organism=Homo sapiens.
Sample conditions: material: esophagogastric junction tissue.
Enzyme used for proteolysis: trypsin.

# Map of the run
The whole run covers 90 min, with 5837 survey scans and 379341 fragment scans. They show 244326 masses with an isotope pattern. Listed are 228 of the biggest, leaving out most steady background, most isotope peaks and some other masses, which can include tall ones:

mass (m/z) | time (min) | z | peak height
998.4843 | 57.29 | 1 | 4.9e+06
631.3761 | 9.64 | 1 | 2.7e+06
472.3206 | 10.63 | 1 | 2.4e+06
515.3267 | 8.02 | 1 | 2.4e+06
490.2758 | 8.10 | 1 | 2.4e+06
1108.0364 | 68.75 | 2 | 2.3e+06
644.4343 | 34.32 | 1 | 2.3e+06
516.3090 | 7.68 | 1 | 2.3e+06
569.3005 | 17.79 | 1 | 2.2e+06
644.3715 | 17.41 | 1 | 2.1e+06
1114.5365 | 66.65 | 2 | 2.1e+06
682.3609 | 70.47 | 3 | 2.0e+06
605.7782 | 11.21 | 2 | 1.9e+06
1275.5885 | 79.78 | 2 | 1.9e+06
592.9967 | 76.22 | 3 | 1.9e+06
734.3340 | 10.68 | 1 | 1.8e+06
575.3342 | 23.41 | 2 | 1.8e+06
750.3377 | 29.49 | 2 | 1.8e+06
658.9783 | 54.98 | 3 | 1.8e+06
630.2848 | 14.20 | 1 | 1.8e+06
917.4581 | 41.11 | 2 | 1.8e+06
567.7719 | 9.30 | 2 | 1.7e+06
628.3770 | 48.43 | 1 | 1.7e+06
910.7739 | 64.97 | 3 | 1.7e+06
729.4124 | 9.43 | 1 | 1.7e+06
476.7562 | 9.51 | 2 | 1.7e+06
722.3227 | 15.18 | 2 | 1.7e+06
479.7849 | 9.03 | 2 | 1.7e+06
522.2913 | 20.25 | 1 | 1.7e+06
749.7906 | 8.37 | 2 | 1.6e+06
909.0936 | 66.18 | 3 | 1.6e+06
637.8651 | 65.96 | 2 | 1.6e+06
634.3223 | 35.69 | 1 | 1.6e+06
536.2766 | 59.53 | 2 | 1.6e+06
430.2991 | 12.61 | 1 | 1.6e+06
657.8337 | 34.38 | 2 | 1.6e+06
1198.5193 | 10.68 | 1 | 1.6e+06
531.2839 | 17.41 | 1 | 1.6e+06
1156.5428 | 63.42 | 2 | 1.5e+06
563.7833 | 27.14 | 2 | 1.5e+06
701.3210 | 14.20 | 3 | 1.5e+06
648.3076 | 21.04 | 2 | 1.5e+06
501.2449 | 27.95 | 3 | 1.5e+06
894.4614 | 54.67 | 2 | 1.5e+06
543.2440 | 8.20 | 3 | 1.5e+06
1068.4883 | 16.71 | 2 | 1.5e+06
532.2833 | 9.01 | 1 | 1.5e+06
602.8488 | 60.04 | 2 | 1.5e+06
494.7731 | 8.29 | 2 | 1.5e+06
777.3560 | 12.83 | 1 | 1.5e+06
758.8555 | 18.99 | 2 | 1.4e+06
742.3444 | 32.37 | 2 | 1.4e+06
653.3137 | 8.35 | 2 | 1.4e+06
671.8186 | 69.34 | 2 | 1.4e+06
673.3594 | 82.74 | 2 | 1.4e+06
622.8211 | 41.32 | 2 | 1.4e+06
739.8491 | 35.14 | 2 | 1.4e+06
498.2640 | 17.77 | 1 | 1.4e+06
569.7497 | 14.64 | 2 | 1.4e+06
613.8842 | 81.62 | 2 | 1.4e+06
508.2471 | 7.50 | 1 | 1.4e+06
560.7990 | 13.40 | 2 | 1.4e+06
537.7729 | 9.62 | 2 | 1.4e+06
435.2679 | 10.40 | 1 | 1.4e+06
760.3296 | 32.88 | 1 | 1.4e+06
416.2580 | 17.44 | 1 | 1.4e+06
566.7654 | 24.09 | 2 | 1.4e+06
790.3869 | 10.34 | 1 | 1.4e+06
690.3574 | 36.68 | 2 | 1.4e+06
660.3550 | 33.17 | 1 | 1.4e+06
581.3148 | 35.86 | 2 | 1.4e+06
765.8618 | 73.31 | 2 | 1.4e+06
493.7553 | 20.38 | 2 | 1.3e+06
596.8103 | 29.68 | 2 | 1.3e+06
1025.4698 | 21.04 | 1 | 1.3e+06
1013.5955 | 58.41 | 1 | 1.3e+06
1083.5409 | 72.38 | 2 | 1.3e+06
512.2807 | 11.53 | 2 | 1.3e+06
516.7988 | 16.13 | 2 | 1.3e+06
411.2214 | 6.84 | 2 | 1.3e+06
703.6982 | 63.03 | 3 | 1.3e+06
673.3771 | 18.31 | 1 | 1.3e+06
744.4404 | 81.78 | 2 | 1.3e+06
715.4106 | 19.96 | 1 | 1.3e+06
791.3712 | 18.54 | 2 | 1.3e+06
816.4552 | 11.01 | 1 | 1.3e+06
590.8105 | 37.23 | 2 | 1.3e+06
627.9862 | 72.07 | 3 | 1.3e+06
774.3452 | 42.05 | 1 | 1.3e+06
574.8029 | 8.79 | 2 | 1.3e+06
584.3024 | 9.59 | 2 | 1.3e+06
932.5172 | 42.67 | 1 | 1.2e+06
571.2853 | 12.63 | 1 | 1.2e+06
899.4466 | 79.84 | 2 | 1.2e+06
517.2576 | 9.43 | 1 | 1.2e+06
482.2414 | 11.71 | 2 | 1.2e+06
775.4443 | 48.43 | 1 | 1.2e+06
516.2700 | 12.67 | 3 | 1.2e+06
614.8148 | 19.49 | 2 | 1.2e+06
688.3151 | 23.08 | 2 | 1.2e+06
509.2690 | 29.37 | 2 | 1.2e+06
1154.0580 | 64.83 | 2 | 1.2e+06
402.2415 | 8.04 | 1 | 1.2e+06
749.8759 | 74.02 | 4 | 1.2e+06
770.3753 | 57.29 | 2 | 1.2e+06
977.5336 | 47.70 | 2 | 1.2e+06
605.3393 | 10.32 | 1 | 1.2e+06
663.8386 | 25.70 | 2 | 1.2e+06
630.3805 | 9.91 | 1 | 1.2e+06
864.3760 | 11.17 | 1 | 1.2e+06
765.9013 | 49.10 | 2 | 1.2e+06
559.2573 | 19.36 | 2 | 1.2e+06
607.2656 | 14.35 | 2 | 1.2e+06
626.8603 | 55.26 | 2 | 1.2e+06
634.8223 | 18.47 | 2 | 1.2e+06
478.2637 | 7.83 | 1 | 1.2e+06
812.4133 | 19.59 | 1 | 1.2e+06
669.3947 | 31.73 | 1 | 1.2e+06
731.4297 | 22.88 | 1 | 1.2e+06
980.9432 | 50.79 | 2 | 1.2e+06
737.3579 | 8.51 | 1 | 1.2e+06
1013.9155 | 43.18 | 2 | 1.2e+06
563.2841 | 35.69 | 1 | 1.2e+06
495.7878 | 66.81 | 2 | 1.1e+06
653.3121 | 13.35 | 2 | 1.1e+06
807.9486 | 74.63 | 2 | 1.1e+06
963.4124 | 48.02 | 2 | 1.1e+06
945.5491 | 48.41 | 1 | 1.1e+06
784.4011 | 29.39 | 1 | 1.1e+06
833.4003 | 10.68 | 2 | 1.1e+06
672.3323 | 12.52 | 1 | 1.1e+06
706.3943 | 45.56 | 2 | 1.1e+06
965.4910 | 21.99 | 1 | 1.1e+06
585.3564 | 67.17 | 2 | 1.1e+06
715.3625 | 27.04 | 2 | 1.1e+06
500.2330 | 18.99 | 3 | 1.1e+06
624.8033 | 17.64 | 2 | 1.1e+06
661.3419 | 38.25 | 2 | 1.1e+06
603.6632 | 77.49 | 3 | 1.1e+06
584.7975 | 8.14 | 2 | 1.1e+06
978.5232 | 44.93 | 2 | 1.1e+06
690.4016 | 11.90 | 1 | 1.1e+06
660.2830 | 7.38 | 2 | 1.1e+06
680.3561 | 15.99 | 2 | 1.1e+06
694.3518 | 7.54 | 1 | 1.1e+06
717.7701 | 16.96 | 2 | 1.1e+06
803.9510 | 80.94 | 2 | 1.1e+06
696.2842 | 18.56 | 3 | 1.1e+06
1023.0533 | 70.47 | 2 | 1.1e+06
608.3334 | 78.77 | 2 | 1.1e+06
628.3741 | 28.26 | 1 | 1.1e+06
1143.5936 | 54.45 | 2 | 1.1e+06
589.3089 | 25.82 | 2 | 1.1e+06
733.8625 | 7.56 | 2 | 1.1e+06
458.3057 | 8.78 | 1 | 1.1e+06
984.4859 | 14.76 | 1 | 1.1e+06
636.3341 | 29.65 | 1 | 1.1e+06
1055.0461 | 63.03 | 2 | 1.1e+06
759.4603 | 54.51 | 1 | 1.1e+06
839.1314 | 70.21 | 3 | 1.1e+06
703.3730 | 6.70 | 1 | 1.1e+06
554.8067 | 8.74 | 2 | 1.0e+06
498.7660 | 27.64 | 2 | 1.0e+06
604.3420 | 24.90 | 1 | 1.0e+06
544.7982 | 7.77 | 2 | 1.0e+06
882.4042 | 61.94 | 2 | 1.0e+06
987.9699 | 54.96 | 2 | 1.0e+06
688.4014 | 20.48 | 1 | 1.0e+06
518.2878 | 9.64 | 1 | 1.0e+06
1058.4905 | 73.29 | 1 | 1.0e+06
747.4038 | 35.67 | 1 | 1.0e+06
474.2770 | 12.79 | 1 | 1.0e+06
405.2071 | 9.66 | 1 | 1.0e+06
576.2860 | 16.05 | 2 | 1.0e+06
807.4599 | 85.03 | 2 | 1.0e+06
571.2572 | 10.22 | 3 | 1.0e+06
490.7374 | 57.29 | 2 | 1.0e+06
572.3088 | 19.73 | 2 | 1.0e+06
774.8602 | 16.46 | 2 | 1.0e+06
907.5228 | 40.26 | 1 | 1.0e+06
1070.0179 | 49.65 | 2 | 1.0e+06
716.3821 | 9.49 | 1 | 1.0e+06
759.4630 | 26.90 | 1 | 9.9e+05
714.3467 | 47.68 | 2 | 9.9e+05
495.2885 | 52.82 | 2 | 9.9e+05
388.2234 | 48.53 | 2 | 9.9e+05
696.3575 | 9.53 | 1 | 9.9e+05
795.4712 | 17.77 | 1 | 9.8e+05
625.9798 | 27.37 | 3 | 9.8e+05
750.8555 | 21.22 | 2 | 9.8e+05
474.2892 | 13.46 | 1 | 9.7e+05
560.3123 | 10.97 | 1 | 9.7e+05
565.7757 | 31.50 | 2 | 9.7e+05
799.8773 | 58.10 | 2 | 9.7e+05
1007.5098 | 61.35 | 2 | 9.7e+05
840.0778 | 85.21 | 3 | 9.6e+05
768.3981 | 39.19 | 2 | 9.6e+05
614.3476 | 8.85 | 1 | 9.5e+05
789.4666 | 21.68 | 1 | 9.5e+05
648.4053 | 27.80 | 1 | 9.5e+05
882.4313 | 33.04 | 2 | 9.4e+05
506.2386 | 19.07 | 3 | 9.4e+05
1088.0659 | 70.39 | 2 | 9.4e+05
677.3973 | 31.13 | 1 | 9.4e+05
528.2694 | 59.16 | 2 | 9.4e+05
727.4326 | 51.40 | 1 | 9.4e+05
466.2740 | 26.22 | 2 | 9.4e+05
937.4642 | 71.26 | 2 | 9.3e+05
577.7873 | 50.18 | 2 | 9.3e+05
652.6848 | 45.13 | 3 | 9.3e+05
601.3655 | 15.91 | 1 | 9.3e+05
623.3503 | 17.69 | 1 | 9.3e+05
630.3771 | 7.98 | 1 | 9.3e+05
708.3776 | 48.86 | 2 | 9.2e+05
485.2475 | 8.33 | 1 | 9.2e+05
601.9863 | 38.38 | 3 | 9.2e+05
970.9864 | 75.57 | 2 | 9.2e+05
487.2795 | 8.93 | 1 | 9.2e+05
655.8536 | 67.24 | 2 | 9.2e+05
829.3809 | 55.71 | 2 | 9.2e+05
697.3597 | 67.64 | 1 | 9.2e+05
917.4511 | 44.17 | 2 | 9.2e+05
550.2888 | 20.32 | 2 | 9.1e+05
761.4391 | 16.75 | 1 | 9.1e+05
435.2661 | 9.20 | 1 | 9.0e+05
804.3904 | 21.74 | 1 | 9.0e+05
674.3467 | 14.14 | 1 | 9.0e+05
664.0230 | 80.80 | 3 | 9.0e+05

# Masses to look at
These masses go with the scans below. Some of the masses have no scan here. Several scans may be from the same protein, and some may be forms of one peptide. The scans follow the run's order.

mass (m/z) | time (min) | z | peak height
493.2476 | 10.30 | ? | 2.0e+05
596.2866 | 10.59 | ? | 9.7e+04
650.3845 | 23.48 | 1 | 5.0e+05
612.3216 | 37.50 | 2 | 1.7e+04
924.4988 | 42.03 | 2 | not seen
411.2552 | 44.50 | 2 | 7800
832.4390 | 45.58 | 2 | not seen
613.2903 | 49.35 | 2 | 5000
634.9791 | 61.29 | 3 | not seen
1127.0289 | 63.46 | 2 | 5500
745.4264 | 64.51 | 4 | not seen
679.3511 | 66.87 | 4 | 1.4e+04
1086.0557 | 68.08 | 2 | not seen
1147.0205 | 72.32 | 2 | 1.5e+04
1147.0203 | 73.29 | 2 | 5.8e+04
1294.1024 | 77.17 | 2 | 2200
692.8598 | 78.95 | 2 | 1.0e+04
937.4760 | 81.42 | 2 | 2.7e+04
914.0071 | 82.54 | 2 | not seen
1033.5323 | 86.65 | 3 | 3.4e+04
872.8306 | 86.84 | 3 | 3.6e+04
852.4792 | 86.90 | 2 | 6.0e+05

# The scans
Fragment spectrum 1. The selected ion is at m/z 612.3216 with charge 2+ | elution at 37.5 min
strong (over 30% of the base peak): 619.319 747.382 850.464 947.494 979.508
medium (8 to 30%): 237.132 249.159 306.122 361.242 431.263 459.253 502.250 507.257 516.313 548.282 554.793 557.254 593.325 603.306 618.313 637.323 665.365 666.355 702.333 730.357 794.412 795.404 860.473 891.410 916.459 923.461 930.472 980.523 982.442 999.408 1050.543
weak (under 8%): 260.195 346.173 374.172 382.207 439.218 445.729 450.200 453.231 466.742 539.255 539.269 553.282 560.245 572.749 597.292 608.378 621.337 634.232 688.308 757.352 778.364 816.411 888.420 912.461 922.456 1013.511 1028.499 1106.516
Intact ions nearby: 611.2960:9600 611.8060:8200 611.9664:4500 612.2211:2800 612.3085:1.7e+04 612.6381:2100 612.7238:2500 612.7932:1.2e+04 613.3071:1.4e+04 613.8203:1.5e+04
Ranked matches:
  YLSIQAC[Carbamidomethyl]QIK (99%)
Protein: Leucine-rich repeat and calponin homology domain-containing protein 1 (LRCH1, Q9Y2L9)
Peak identities:
249.159  a(2)
260.195  y(2)
346.173  b(3)-H2O
459.253  b(4)-H2O
548.282  y(4)
619.319  y(5)
730.357  y(6)-NH3
747.382  y(6)
860.473  y(7)
930.472  y(8)-NH3
947.494  y(8)

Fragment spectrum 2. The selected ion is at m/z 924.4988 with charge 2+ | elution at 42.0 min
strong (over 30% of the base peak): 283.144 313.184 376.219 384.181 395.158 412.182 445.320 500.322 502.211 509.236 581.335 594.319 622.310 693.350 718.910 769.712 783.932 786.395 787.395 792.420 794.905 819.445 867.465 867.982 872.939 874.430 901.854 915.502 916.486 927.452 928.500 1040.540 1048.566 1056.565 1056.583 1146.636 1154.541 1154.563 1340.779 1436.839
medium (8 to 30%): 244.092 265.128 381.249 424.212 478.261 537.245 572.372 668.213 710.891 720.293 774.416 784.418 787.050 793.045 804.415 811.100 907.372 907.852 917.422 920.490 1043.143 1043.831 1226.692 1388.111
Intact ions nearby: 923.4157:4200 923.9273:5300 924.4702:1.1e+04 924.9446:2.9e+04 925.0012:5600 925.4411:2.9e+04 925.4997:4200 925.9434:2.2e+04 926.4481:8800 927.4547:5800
Ranked matches:
  NPAEPIAVQNNQQLALK (99%)
Protein: Integrator complex subunit 7 (INTS7, Q9NVH2)
Peak identities:
265.128  b(3)-H2O
283.144  b(3)
313.184  int QLA
381.249  int PIAV
395.158  b(4)-NH3
412.182  b(4)
509.236  b(5)
572.372  y(5)
622.310  b(6)
693.350  b(7)
718.910  y(13) 2+
774.416  b(8)-H2O
792.420  b(8)
867.465  y(16) 2+
915.502  precursor-H2O 2+
920.490  b(9)
1056.583  y(9)
1226.692  y(11)
1436.839  y(13)

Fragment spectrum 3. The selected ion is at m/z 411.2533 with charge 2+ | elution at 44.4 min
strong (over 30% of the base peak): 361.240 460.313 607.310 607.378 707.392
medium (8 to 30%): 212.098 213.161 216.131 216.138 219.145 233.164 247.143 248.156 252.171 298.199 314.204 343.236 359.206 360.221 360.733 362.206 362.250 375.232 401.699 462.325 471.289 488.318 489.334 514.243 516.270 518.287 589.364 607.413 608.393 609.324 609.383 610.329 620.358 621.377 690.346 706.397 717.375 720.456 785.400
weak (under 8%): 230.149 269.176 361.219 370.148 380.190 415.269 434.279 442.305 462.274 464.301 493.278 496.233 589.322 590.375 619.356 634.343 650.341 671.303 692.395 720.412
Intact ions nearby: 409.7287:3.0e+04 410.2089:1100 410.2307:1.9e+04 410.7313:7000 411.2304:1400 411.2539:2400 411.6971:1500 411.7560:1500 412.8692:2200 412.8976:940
Ranked matches: no reliable match

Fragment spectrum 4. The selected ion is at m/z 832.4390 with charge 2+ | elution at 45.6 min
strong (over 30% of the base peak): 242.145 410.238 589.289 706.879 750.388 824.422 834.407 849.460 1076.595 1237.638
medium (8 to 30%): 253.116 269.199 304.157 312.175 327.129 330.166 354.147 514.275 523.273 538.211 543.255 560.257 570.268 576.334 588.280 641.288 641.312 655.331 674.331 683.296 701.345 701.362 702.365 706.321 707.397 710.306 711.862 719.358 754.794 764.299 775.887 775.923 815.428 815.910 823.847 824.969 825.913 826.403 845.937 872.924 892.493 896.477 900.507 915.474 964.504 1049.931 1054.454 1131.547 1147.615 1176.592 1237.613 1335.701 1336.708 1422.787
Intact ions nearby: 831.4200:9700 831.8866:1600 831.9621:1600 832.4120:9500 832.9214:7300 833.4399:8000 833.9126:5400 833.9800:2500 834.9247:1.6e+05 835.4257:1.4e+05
Ranked matches:
  IQSVC[Carbamidomethyl]LNVSSTLQSK (99%)
Protein: Integrator complex subunit 7 (INTS7, Q9NVH2)
Peak identities:
242.145  b(2)
410.238  b(4)-H2O
570.268  b(5)-H2O
576.334  y(5)
588.280  b(5)
701.362  b(6)
711.862  y(13) 2+
750.388  y(7)
775.887  y(14) 2+
849.460  y(8)
896.477  b(8)-H2O
1076.595  y(10)
1335.701  y(12)
1336.708  y(12) iso1

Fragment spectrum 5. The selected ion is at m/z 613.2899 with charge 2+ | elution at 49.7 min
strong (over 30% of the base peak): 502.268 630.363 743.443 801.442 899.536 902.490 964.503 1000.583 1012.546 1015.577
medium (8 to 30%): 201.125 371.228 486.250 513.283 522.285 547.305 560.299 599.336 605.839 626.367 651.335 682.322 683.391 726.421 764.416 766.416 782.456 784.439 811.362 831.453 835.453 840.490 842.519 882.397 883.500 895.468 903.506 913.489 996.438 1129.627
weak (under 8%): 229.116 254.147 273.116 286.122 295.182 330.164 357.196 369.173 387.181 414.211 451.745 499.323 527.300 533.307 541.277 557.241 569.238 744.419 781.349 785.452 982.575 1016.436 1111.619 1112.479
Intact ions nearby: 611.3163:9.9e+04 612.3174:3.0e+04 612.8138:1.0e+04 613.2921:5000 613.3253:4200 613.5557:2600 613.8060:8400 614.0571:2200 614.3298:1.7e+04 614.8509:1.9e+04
Ranked matches:
  TC[Carbamidomethyl]EALEEVFK (90%)
Protein: Protein phosphatase 1 regulatory subunit 37 (PPP1R37, O75864)
Peak identities:
522.285  y(4)
557.241  b(5)-H2O
651.335  y(5)
764.416  y(6)
835.453  y(7)
964.503  y(8)

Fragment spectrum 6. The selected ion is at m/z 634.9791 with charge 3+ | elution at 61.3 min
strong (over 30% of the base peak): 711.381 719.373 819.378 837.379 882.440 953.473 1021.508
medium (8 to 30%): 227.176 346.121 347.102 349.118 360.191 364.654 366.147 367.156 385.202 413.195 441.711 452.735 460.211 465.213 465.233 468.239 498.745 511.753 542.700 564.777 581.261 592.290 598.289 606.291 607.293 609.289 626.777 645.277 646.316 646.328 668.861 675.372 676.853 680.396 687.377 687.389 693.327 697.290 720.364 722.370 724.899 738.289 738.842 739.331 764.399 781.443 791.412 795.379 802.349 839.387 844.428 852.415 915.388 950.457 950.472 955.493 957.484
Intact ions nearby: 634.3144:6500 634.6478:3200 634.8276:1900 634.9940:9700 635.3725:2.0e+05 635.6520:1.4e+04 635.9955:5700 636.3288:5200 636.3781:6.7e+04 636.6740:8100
Ranked matches:
  NNHVLDSGLAYIC[Carbamidomethyl]EGLK (99%)
Protein: Protein phosphatase 1 regulatory subunit 37 (PPP1R37, O75864)
Peak identities:
347.102  int C[Carbamidomethyl]EG
360.191  y(6) 2+
366.147  b(3)
465.213  b(4)
468.239  y(8)-H2O 2+
606.291  y(5)
693.327  b(6)
719.373  y(6)
819.378  b(8)-H2O
837.379  b(8)
882.440  y(7)
950.472  b(9)
953.473  y(8)
1021.508  b(10)

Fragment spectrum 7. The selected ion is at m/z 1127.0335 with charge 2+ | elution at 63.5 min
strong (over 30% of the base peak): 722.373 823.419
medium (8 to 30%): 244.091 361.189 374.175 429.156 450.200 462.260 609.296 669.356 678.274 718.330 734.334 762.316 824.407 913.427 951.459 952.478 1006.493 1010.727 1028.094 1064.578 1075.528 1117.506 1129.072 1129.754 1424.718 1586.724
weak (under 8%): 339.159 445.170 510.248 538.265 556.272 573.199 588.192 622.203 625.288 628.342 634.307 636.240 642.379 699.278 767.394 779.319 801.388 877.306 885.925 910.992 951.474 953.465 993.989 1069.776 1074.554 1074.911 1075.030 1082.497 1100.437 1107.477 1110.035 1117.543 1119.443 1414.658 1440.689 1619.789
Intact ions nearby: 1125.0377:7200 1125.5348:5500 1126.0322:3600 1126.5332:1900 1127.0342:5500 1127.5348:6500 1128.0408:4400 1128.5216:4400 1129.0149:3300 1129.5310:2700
Ranked matches:
  ENIQALC[Carbamidomethyl]EC[Carbamidomethyl]ALQTPYDSLK (90%)
Protein: Integrator complex subunit 7 (INTS7, Q9NVH2)
Peak identities:
244.091  b(2)
462.260  y(4)
538.265  b(5)-H2O
556.272  b(5)
669.356  b(6)
722.373  y(6)
823.419  y(7)
951.474  y(8)
1064.578  y(9)
1100.437  b(9)-H2O

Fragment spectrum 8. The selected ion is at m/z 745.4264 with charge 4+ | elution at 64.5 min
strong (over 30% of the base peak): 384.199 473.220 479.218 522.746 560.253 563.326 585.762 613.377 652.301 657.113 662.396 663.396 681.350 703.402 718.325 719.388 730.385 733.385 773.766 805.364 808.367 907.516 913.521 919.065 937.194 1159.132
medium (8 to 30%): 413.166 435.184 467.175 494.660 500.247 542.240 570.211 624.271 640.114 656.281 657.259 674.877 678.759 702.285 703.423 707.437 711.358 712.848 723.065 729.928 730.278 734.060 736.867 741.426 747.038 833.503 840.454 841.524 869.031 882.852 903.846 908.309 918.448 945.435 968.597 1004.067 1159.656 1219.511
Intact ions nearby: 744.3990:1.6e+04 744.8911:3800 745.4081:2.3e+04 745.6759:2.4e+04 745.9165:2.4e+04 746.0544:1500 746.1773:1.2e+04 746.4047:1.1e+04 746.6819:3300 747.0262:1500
Ranked matches:
  GILAAHVPTLQVLRPGLVVVHAEDGTTSK (60%)
  another sequence or form (40%)
Protein: ATP synthase F(1) complex subunit delta, mitochondrial (ATP5F1D, P30049), if the peptide is right
Peak identities:
473.220  y(9) 2+
522.746  y(10) 2+
563.326  b(6)
662.396  b(7)
678.759  b(20) 3+
741.426  b(8)-H2O
808.367  y(8)
869.031  b(17) 2+
945.435  y(9)
1159.132  y(22) 2+

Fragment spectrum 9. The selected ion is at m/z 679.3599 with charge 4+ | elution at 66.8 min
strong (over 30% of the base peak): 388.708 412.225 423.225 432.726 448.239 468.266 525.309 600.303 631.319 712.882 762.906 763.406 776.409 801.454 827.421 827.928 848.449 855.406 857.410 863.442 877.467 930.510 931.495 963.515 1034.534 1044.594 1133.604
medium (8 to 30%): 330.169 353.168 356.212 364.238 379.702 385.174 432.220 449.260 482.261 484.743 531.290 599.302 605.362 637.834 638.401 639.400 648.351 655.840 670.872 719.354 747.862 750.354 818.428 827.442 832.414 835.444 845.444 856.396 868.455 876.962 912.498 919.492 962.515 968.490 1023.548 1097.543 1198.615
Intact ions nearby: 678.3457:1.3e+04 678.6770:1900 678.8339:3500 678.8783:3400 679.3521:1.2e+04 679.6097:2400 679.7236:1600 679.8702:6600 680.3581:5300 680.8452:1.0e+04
Ranked matches:
  GRPHLSQSVVETLLTQLHSAQDAAR (99%)
Protein: Integrator complex subunit 7 (INTS7, Q9NVH2)
Peak identities:
379.702  b(7)-H2O 2+
388.708  b(7) 2+
423.225  b(8)-H2O 2+
432.220  y(4)
448.239  b(4)
484.743  y(9) 2+
531.290  b(10) 2+
599.302  y(11) 2+
631.319  y(6)
637.834  b(12)-NH3 2+
648.351  b(6)
655.840  y(12) 2+
762.906  y(14) 2+
763.406  y(14) 2+ iso1
776.409  b(7)
818.428  y(15)-H2O 2+
827.421  y(15) 2+
827.928  y(15) 2+ iso1
835.444  a(8)
845.444  b(8)-H2O
855.406  y(8)
863.442  b(8)
868.455  y(16)-NH3 2+
876.962  y(16) 2+
930.510  b(17) 2+
962.515  b(9)
968.490  y(9)
1133.604  b(21)-NH3 2+

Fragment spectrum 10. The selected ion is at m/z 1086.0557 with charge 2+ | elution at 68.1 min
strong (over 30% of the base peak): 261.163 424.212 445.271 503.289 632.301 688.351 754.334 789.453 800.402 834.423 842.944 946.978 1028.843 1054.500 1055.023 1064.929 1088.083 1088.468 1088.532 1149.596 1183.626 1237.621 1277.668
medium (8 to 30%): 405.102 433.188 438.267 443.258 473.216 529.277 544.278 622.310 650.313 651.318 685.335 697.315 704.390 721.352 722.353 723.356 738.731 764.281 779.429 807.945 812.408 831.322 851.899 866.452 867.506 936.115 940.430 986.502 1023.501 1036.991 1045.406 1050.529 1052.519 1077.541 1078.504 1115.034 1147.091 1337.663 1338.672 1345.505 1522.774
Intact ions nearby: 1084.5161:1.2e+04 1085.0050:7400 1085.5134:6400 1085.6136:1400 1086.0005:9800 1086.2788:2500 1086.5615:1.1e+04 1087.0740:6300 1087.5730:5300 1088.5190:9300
Ranked matches:
  AQSLSYALTSPDASYLGSIAR (99%)
Protein: Choline/ethanolamine transporter FLVCR2 (FLVCR2, Q9UPI3)
Peak identities:
503.289  y(5)
632.301  b(6)-H2O
650.313  b(6)
721.352  b(7)
779.429  y(7)
834.423  b(8)
842.944  y(16) 2+
986.502  y(19) 2+
1050.529  y(20) 2+
1052.519  y(10)
1077.541  precursor-NH3 2+
1149.596  y(11)
1337.663  y(13)
1338.672  y(13) iso1

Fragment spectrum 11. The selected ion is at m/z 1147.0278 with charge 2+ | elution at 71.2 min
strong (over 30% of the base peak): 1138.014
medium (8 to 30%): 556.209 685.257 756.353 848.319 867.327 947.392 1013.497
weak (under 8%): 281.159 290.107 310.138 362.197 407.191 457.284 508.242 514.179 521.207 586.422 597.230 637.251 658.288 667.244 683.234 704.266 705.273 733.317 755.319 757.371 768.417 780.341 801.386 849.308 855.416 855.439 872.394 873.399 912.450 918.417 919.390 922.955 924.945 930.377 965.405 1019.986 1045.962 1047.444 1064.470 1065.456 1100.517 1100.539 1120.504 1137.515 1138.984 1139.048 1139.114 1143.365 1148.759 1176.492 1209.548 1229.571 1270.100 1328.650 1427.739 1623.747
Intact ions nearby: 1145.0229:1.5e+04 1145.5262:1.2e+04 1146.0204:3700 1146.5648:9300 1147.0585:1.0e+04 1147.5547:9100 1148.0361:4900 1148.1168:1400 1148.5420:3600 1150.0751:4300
Ranked matches:
  RNEEYC[Carbamidomethyl]LLDSSEIHWWR (90%)
Protein: Tyrosine-protein kinase ITK/TSK (ITK, Q08881)
Peak identities:
801.386  y(12) 2+
947.392  b(7)-H2O
965.405  b(7)
1013.497  y(7)
1100.517  y(8)
1138.014  precursor-H2O 2+
1176.492  b(9)-NH3
1328.650  y(10)

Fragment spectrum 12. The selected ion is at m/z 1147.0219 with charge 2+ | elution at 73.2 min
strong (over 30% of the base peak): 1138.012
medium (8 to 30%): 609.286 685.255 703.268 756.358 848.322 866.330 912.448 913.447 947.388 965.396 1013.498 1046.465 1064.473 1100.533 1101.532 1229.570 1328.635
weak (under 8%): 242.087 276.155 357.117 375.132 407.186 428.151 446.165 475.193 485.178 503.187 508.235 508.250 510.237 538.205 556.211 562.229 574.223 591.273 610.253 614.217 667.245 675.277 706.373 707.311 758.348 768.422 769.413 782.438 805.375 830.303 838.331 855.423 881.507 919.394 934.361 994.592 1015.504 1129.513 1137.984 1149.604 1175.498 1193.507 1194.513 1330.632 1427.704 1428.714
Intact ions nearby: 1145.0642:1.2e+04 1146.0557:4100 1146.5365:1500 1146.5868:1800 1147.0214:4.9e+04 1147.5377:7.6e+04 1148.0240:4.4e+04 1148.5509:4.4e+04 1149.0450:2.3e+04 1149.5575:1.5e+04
The same precursor as scan 11, but 2 min later. Shared peaks include scan 11's b(7), y(7), y(8) and y(10).
Ranked matches:
  RNEEYC[Carbamidomethyl]LLDSSEIHWWR (90%)
Protein: Tyrosine-protein kinase ITK/TSK (ITK, Q08881)
Peak identities:
675.277  b(5)-NH3
805.375  b(13) 2+
947.388  b(7)-H2O
965.396  b(7)
1013.498  y(7)
1100.533  y(8)
1101.532  y(8) iso1
1138.012  precursor-H2O 2+
1175.498  b(9)-H2O
1193.507  b(9)
1194.513  b(9) iso1
1328.635  y(10)

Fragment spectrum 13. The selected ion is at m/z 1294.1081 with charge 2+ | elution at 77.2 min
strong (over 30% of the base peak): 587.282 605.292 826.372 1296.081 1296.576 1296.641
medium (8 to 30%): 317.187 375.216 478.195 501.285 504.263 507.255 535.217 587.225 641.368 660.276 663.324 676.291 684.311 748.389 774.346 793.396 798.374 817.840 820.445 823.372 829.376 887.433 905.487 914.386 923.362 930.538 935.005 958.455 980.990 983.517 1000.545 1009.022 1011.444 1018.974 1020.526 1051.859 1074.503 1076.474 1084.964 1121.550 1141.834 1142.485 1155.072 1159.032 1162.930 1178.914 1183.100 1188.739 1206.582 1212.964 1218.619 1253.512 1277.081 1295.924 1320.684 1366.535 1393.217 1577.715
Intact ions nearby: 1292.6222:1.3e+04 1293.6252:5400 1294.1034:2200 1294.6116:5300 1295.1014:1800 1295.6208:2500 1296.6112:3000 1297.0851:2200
Ranked matches:
  SFLADAGYGEQELDANSALMELDK (90%)
Protein: Integrator complex subunit 7 (INTS7, Q9NVH2)
Peak identities:
375.216  y(3)
504.263  y(4)
587.282  b(6)-H2O
605.292  b(6)
748.389  y(6)
1011.444  b(10)
1018.974  y(19)-NH3 2+
1074.503  y(10)-NH3
1076.474  y(20)-NH3 2+
1206.582  y(11)

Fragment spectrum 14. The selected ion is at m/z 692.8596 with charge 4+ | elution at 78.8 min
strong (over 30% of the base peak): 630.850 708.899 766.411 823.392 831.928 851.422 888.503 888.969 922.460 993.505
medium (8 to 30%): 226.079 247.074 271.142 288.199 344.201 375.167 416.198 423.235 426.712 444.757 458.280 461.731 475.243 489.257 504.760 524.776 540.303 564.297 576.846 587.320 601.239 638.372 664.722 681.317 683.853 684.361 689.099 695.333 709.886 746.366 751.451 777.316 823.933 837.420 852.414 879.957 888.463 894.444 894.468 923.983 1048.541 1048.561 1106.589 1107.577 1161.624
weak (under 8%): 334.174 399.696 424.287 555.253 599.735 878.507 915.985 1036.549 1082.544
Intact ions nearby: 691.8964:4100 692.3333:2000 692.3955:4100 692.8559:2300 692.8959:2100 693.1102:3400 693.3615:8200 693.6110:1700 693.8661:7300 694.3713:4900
Ranked matches:
  VSLHEDLGAALMDGVVLC[Carbamidomethyl]HLVNHIR (99%)
Protein: Leucine-rich repeat and calponin homology domain-containing protein 1 (LRCH1, Q9Y2L9)
Peak identities:
247.074  int MD
288.199  y(2)
444.757  y(7) 2+
461.731  b(9) 2+
524.776  y(8) 2+
630.850  y(10) 2+
638.372  y(5)
681.317  b(6)
708.899  y(12) 2+
751.451  y(6)
766.411  y(13) 2+
831.928  y(14) 2+
851.422  b(8)
879.957  y(15)-NH3 2+
888.463  y(15) 2+
888.503  y(7)
894.468  a(9)
922.460  b(9)
923.983  y(16) 2+
993.505  b(10)
1048.541  y(8)
1106.589  b(11)
1161.624  y(9)

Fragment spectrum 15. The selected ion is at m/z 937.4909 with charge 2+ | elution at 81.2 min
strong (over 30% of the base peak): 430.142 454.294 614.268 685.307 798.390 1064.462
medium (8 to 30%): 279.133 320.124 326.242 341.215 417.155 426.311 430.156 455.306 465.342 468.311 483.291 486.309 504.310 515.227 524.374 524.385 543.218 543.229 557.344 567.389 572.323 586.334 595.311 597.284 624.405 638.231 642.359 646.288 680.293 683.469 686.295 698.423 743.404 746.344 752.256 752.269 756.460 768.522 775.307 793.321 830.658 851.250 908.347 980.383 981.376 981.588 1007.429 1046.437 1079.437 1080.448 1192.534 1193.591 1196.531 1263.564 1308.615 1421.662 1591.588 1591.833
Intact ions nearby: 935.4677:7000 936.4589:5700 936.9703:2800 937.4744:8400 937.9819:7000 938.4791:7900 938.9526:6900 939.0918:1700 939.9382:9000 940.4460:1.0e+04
Ranked matches:
  GVLIALLMGVNNNETC[Carbamidomethyl]R (90%)
Protein: BAG family molecular chaperone regulator 5 (BAG5, Q9UL15)
Peak identities:
426.311  a(5)
454.294  b(5)
567.389  b(6)
746.344  y(13) 2+
775.307  y(6)-H2O
793.321  y(6)
1046.437  y(9)-NH3

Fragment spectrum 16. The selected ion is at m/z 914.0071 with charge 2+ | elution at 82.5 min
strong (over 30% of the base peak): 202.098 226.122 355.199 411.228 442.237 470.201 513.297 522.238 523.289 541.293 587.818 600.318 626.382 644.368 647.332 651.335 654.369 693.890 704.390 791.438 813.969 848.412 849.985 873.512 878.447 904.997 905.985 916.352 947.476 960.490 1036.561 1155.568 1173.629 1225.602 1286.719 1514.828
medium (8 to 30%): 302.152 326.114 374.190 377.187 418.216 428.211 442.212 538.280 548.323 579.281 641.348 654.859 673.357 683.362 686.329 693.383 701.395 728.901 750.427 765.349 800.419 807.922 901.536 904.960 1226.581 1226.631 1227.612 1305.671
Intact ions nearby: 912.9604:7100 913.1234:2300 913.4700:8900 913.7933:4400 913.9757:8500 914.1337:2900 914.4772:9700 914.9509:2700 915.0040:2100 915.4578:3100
Ranked matches:
  EAIGAVIHYLLQVGSEK (99%)
Protein: Neurochondrin (NCDN, Q9UBB6)
Peak identities:
442.237  b(5)
513.297  a(6)
523.289  b(6)-H2O
541.293  b(6)
626.382  a(7)
647.332  y(6)
654.369  b(7)
654.859  b(12) 2+
693.383  y(12) 2+
693.890  y(12) 2+ iso1
704.390  b(13) 2+
728.901  y(13) 2+
791.438  b(8)
813.969  y(15) 2+
873.512  y(8)
904.997  precursor-H2O 2+
1036.561  y(9)
1173.629  y(10)
1286.719  y(11)

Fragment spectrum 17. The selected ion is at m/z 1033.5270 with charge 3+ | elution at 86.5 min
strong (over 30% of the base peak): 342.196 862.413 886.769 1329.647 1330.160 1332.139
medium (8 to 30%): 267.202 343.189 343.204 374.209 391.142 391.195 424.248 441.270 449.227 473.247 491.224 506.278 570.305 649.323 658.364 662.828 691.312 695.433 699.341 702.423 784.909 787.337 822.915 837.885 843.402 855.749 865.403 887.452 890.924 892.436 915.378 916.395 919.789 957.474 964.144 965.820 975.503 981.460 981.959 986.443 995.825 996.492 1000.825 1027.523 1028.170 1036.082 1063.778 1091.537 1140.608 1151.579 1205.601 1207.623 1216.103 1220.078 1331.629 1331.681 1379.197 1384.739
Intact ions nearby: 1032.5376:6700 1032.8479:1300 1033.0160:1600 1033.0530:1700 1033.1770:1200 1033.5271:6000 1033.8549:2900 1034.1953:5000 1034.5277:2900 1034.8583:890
Ranked matches:
  LVEVPMELC[Carbamidomethyl]HFVSLEILNLYHNC[Carbamidomethyl]IR (90%)
Protein: Leucine-rich repeat and calponin homology domain-containing protein 1 (LRCH1, Q9Y2L9)
Peak identities:
342.196  b(3)
441.270  b(4)
658.364  y(10) 2+
699.341  y(5)
822.915  y(13) 2+
862.413  y(6)
892.436  b(15) 2+
919.789  y(22) 3+
995.825  y(24) 3+
1027.523  precursor-H2O 3+
1329.647  y(21) 2+
1379.197  y(22) 2+

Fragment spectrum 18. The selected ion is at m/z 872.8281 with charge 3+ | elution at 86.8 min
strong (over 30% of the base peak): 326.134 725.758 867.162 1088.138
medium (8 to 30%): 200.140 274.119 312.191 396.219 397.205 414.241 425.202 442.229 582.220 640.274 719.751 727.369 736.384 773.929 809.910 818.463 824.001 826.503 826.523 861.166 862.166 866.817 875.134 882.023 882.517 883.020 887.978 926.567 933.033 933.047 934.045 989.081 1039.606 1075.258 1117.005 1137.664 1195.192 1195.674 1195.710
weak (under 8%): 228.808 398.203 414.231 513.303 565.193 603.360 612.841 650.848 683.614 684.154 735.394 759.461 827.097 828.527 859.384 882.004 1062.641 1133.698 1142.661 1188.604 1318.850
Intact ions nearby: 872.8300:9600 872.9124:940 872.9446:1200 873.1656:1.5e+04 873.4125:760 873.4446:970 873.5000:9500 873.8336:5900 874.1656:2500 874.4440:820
Ranked matches:
  QVDVPTLTGAFGILAAHVPTLQVLR (90%)
Protein: ATP synthase F(1) complex subunit delta, mitochondrial (ATP5F1D, P30049)
Peak identities:
200.140  a(2)
312.191  int PTL
326.134  b(3)-NH3
425.202  b(4)-NH3
442.229  b(4)
735.394  b(7)-H2O
736.384  b(7)-NH3
826.523  y(7)
866.817  precursor-H2O 3+
867.162  precursor-NH3 3+
882.023  y(17) 2+
882.517  y(17) 2+ iso1
883.020  y(17) 2+ iso2
989.081  y(19) 2+
1039.606  y(20) 2+
1062.641  y(9)
1088.138  y(21) 2+
1133.698  y(10)
1137.664  y(22) 2+
1195.192  y(23) 2+

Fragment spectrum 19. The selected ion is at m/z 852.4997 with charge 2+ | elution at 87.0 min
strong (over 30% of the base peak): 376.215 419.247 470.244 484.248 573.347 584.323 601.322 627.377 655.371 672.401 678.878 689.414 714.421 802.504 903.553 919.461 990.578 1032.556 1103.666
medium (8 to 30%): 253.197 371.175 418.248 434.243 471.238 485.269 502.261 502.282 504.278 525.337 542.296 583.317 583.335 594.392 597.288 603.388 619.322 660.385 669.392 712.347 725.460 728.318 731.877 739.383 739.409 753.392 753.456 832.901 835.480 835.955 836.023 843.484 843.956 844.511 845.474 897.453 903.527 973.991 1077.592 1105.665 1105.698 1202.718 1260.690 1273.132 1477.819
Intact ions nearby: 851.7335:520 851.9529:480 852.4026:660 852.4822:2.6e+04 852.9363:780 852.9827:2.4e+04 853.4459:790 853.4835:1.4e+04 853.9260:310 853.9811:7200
Ranked matches:
  LGMLSVLSTLSGTIAIK (90%)
Protein: Integrator complex subunit 7 (INTS7, Q9NVH2)
Peak identities:
502.261  b(5)
583.335  b(6)-H2O
672.401  y(7)-NH3
689.414  y(7)
714.421  b(7)
802.504  y(8)
843.484  precursor-H2O 2+
903.553  y(9)
990.578  y(10)
1103.666  y(11)
1202.718  y(12)
1260.690  b(13)
Likely interfering peptide: ILLANFLAQTEALMR [z=2] - b(5) 525.337, y(5) 619.322, y(8) 919.461, y(9) 1032.556

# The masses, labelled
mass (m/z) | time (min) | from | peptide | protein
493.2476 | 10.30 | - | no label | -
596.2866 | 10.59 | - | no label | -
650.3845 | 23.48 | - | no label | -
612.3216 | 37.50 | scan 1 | YLSIQAC[Carbamidomethyl]QIK | LRCH1
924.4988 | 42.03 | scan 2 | NPAEPIAVQNNQQLALK | INTS7
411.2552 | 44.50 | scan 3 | no label | -
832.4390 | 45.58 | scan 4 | IQSVC[Carbamidomethyl]LNVSSTLQSK | INTS7
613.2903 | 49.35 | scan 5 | TC[Carbamidomethyl]EALEEVFK | PPP1R37
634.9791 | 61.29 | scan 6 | NNHVLDSGLAYIC[Carbamidomethyl]EGLK | PPP1R37
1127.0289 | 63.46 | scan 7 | ENIQALC[Carbamidomethyl]EC[Carbamidomethyl]ALQTPYDSLK | INTS7
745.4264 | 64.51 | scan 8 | GILAAHVPTLQVLRPGLVVVHAEDGTTSK (uncertain) | ATP5F1D, if the peptide is right
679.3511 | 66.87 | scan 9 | GRPHLSQSVVETLLTQLHSAQDAAR | INTS7
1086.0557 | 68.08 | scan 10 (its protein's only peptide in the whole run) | AQSLSYALTSPDASYLGSIAR | FLVCR2 (rests on one peptide)
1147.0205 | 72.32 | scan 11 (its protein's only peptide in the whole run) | RNEEYC[Carbamidomethyl]LLDSSEIHWWR | ITK (rests on one peptide)
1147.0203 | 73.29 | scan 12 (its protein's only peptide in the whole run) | RNEEYC[Carbamidomethyl]LLDSSEIHWWR | ITK (rests on one peptide)
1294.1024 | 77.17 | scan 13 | SFLADAGYGEQELDANSALMELDK | INTS7
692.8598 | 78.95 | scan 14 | VSLHEDLGAALMDGVVLC[Carbamidomethyl]HLVNHIR | LRCH1
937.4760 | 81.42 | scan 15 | GVLIALLMGVNNNETC[Carbamidomethyl]R | BAG5
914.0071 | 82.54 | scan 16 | EAIGAVIHYLLQVGSEK | NCDN
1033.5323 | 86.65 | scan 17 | LVEVPMELC[Carbamidomethyl]HFVSLEILNLYHNC[Carbamidomethyl]IR | LRCH1
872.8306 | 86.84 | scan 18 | QVDVPTLTGAFGILAAHVPTLQVLR | ATP5F1D
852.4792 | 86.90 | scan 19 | LGMLSVLSTLSGTIAIK | INTS7

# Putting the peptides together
- Scans 1, 14 and 17: 3 peptides of Leucine-rich repeat and calponin homology domain-containing protein 1 (LRCH1, Q9Y2L9). These scans cover residues 109-133, 286-295 and 596-620 of its 728 residues.
- Scans 2, 4, 7, 9, 13 and 19: 6 peptides of Integrator complex subunit 7 (INTS7, Q9NVH2). These scans cover residues 8-31, 290-325, 422-446, 814-830 and 847-861 of its 962 residues.
- Scans 5 and 6: 2 peptides of Protein phosphatase 1 regulatory subunit 37 (PPP1R37, O75864). These scans cover residues 123-132 and 285-301 of its 691 residues.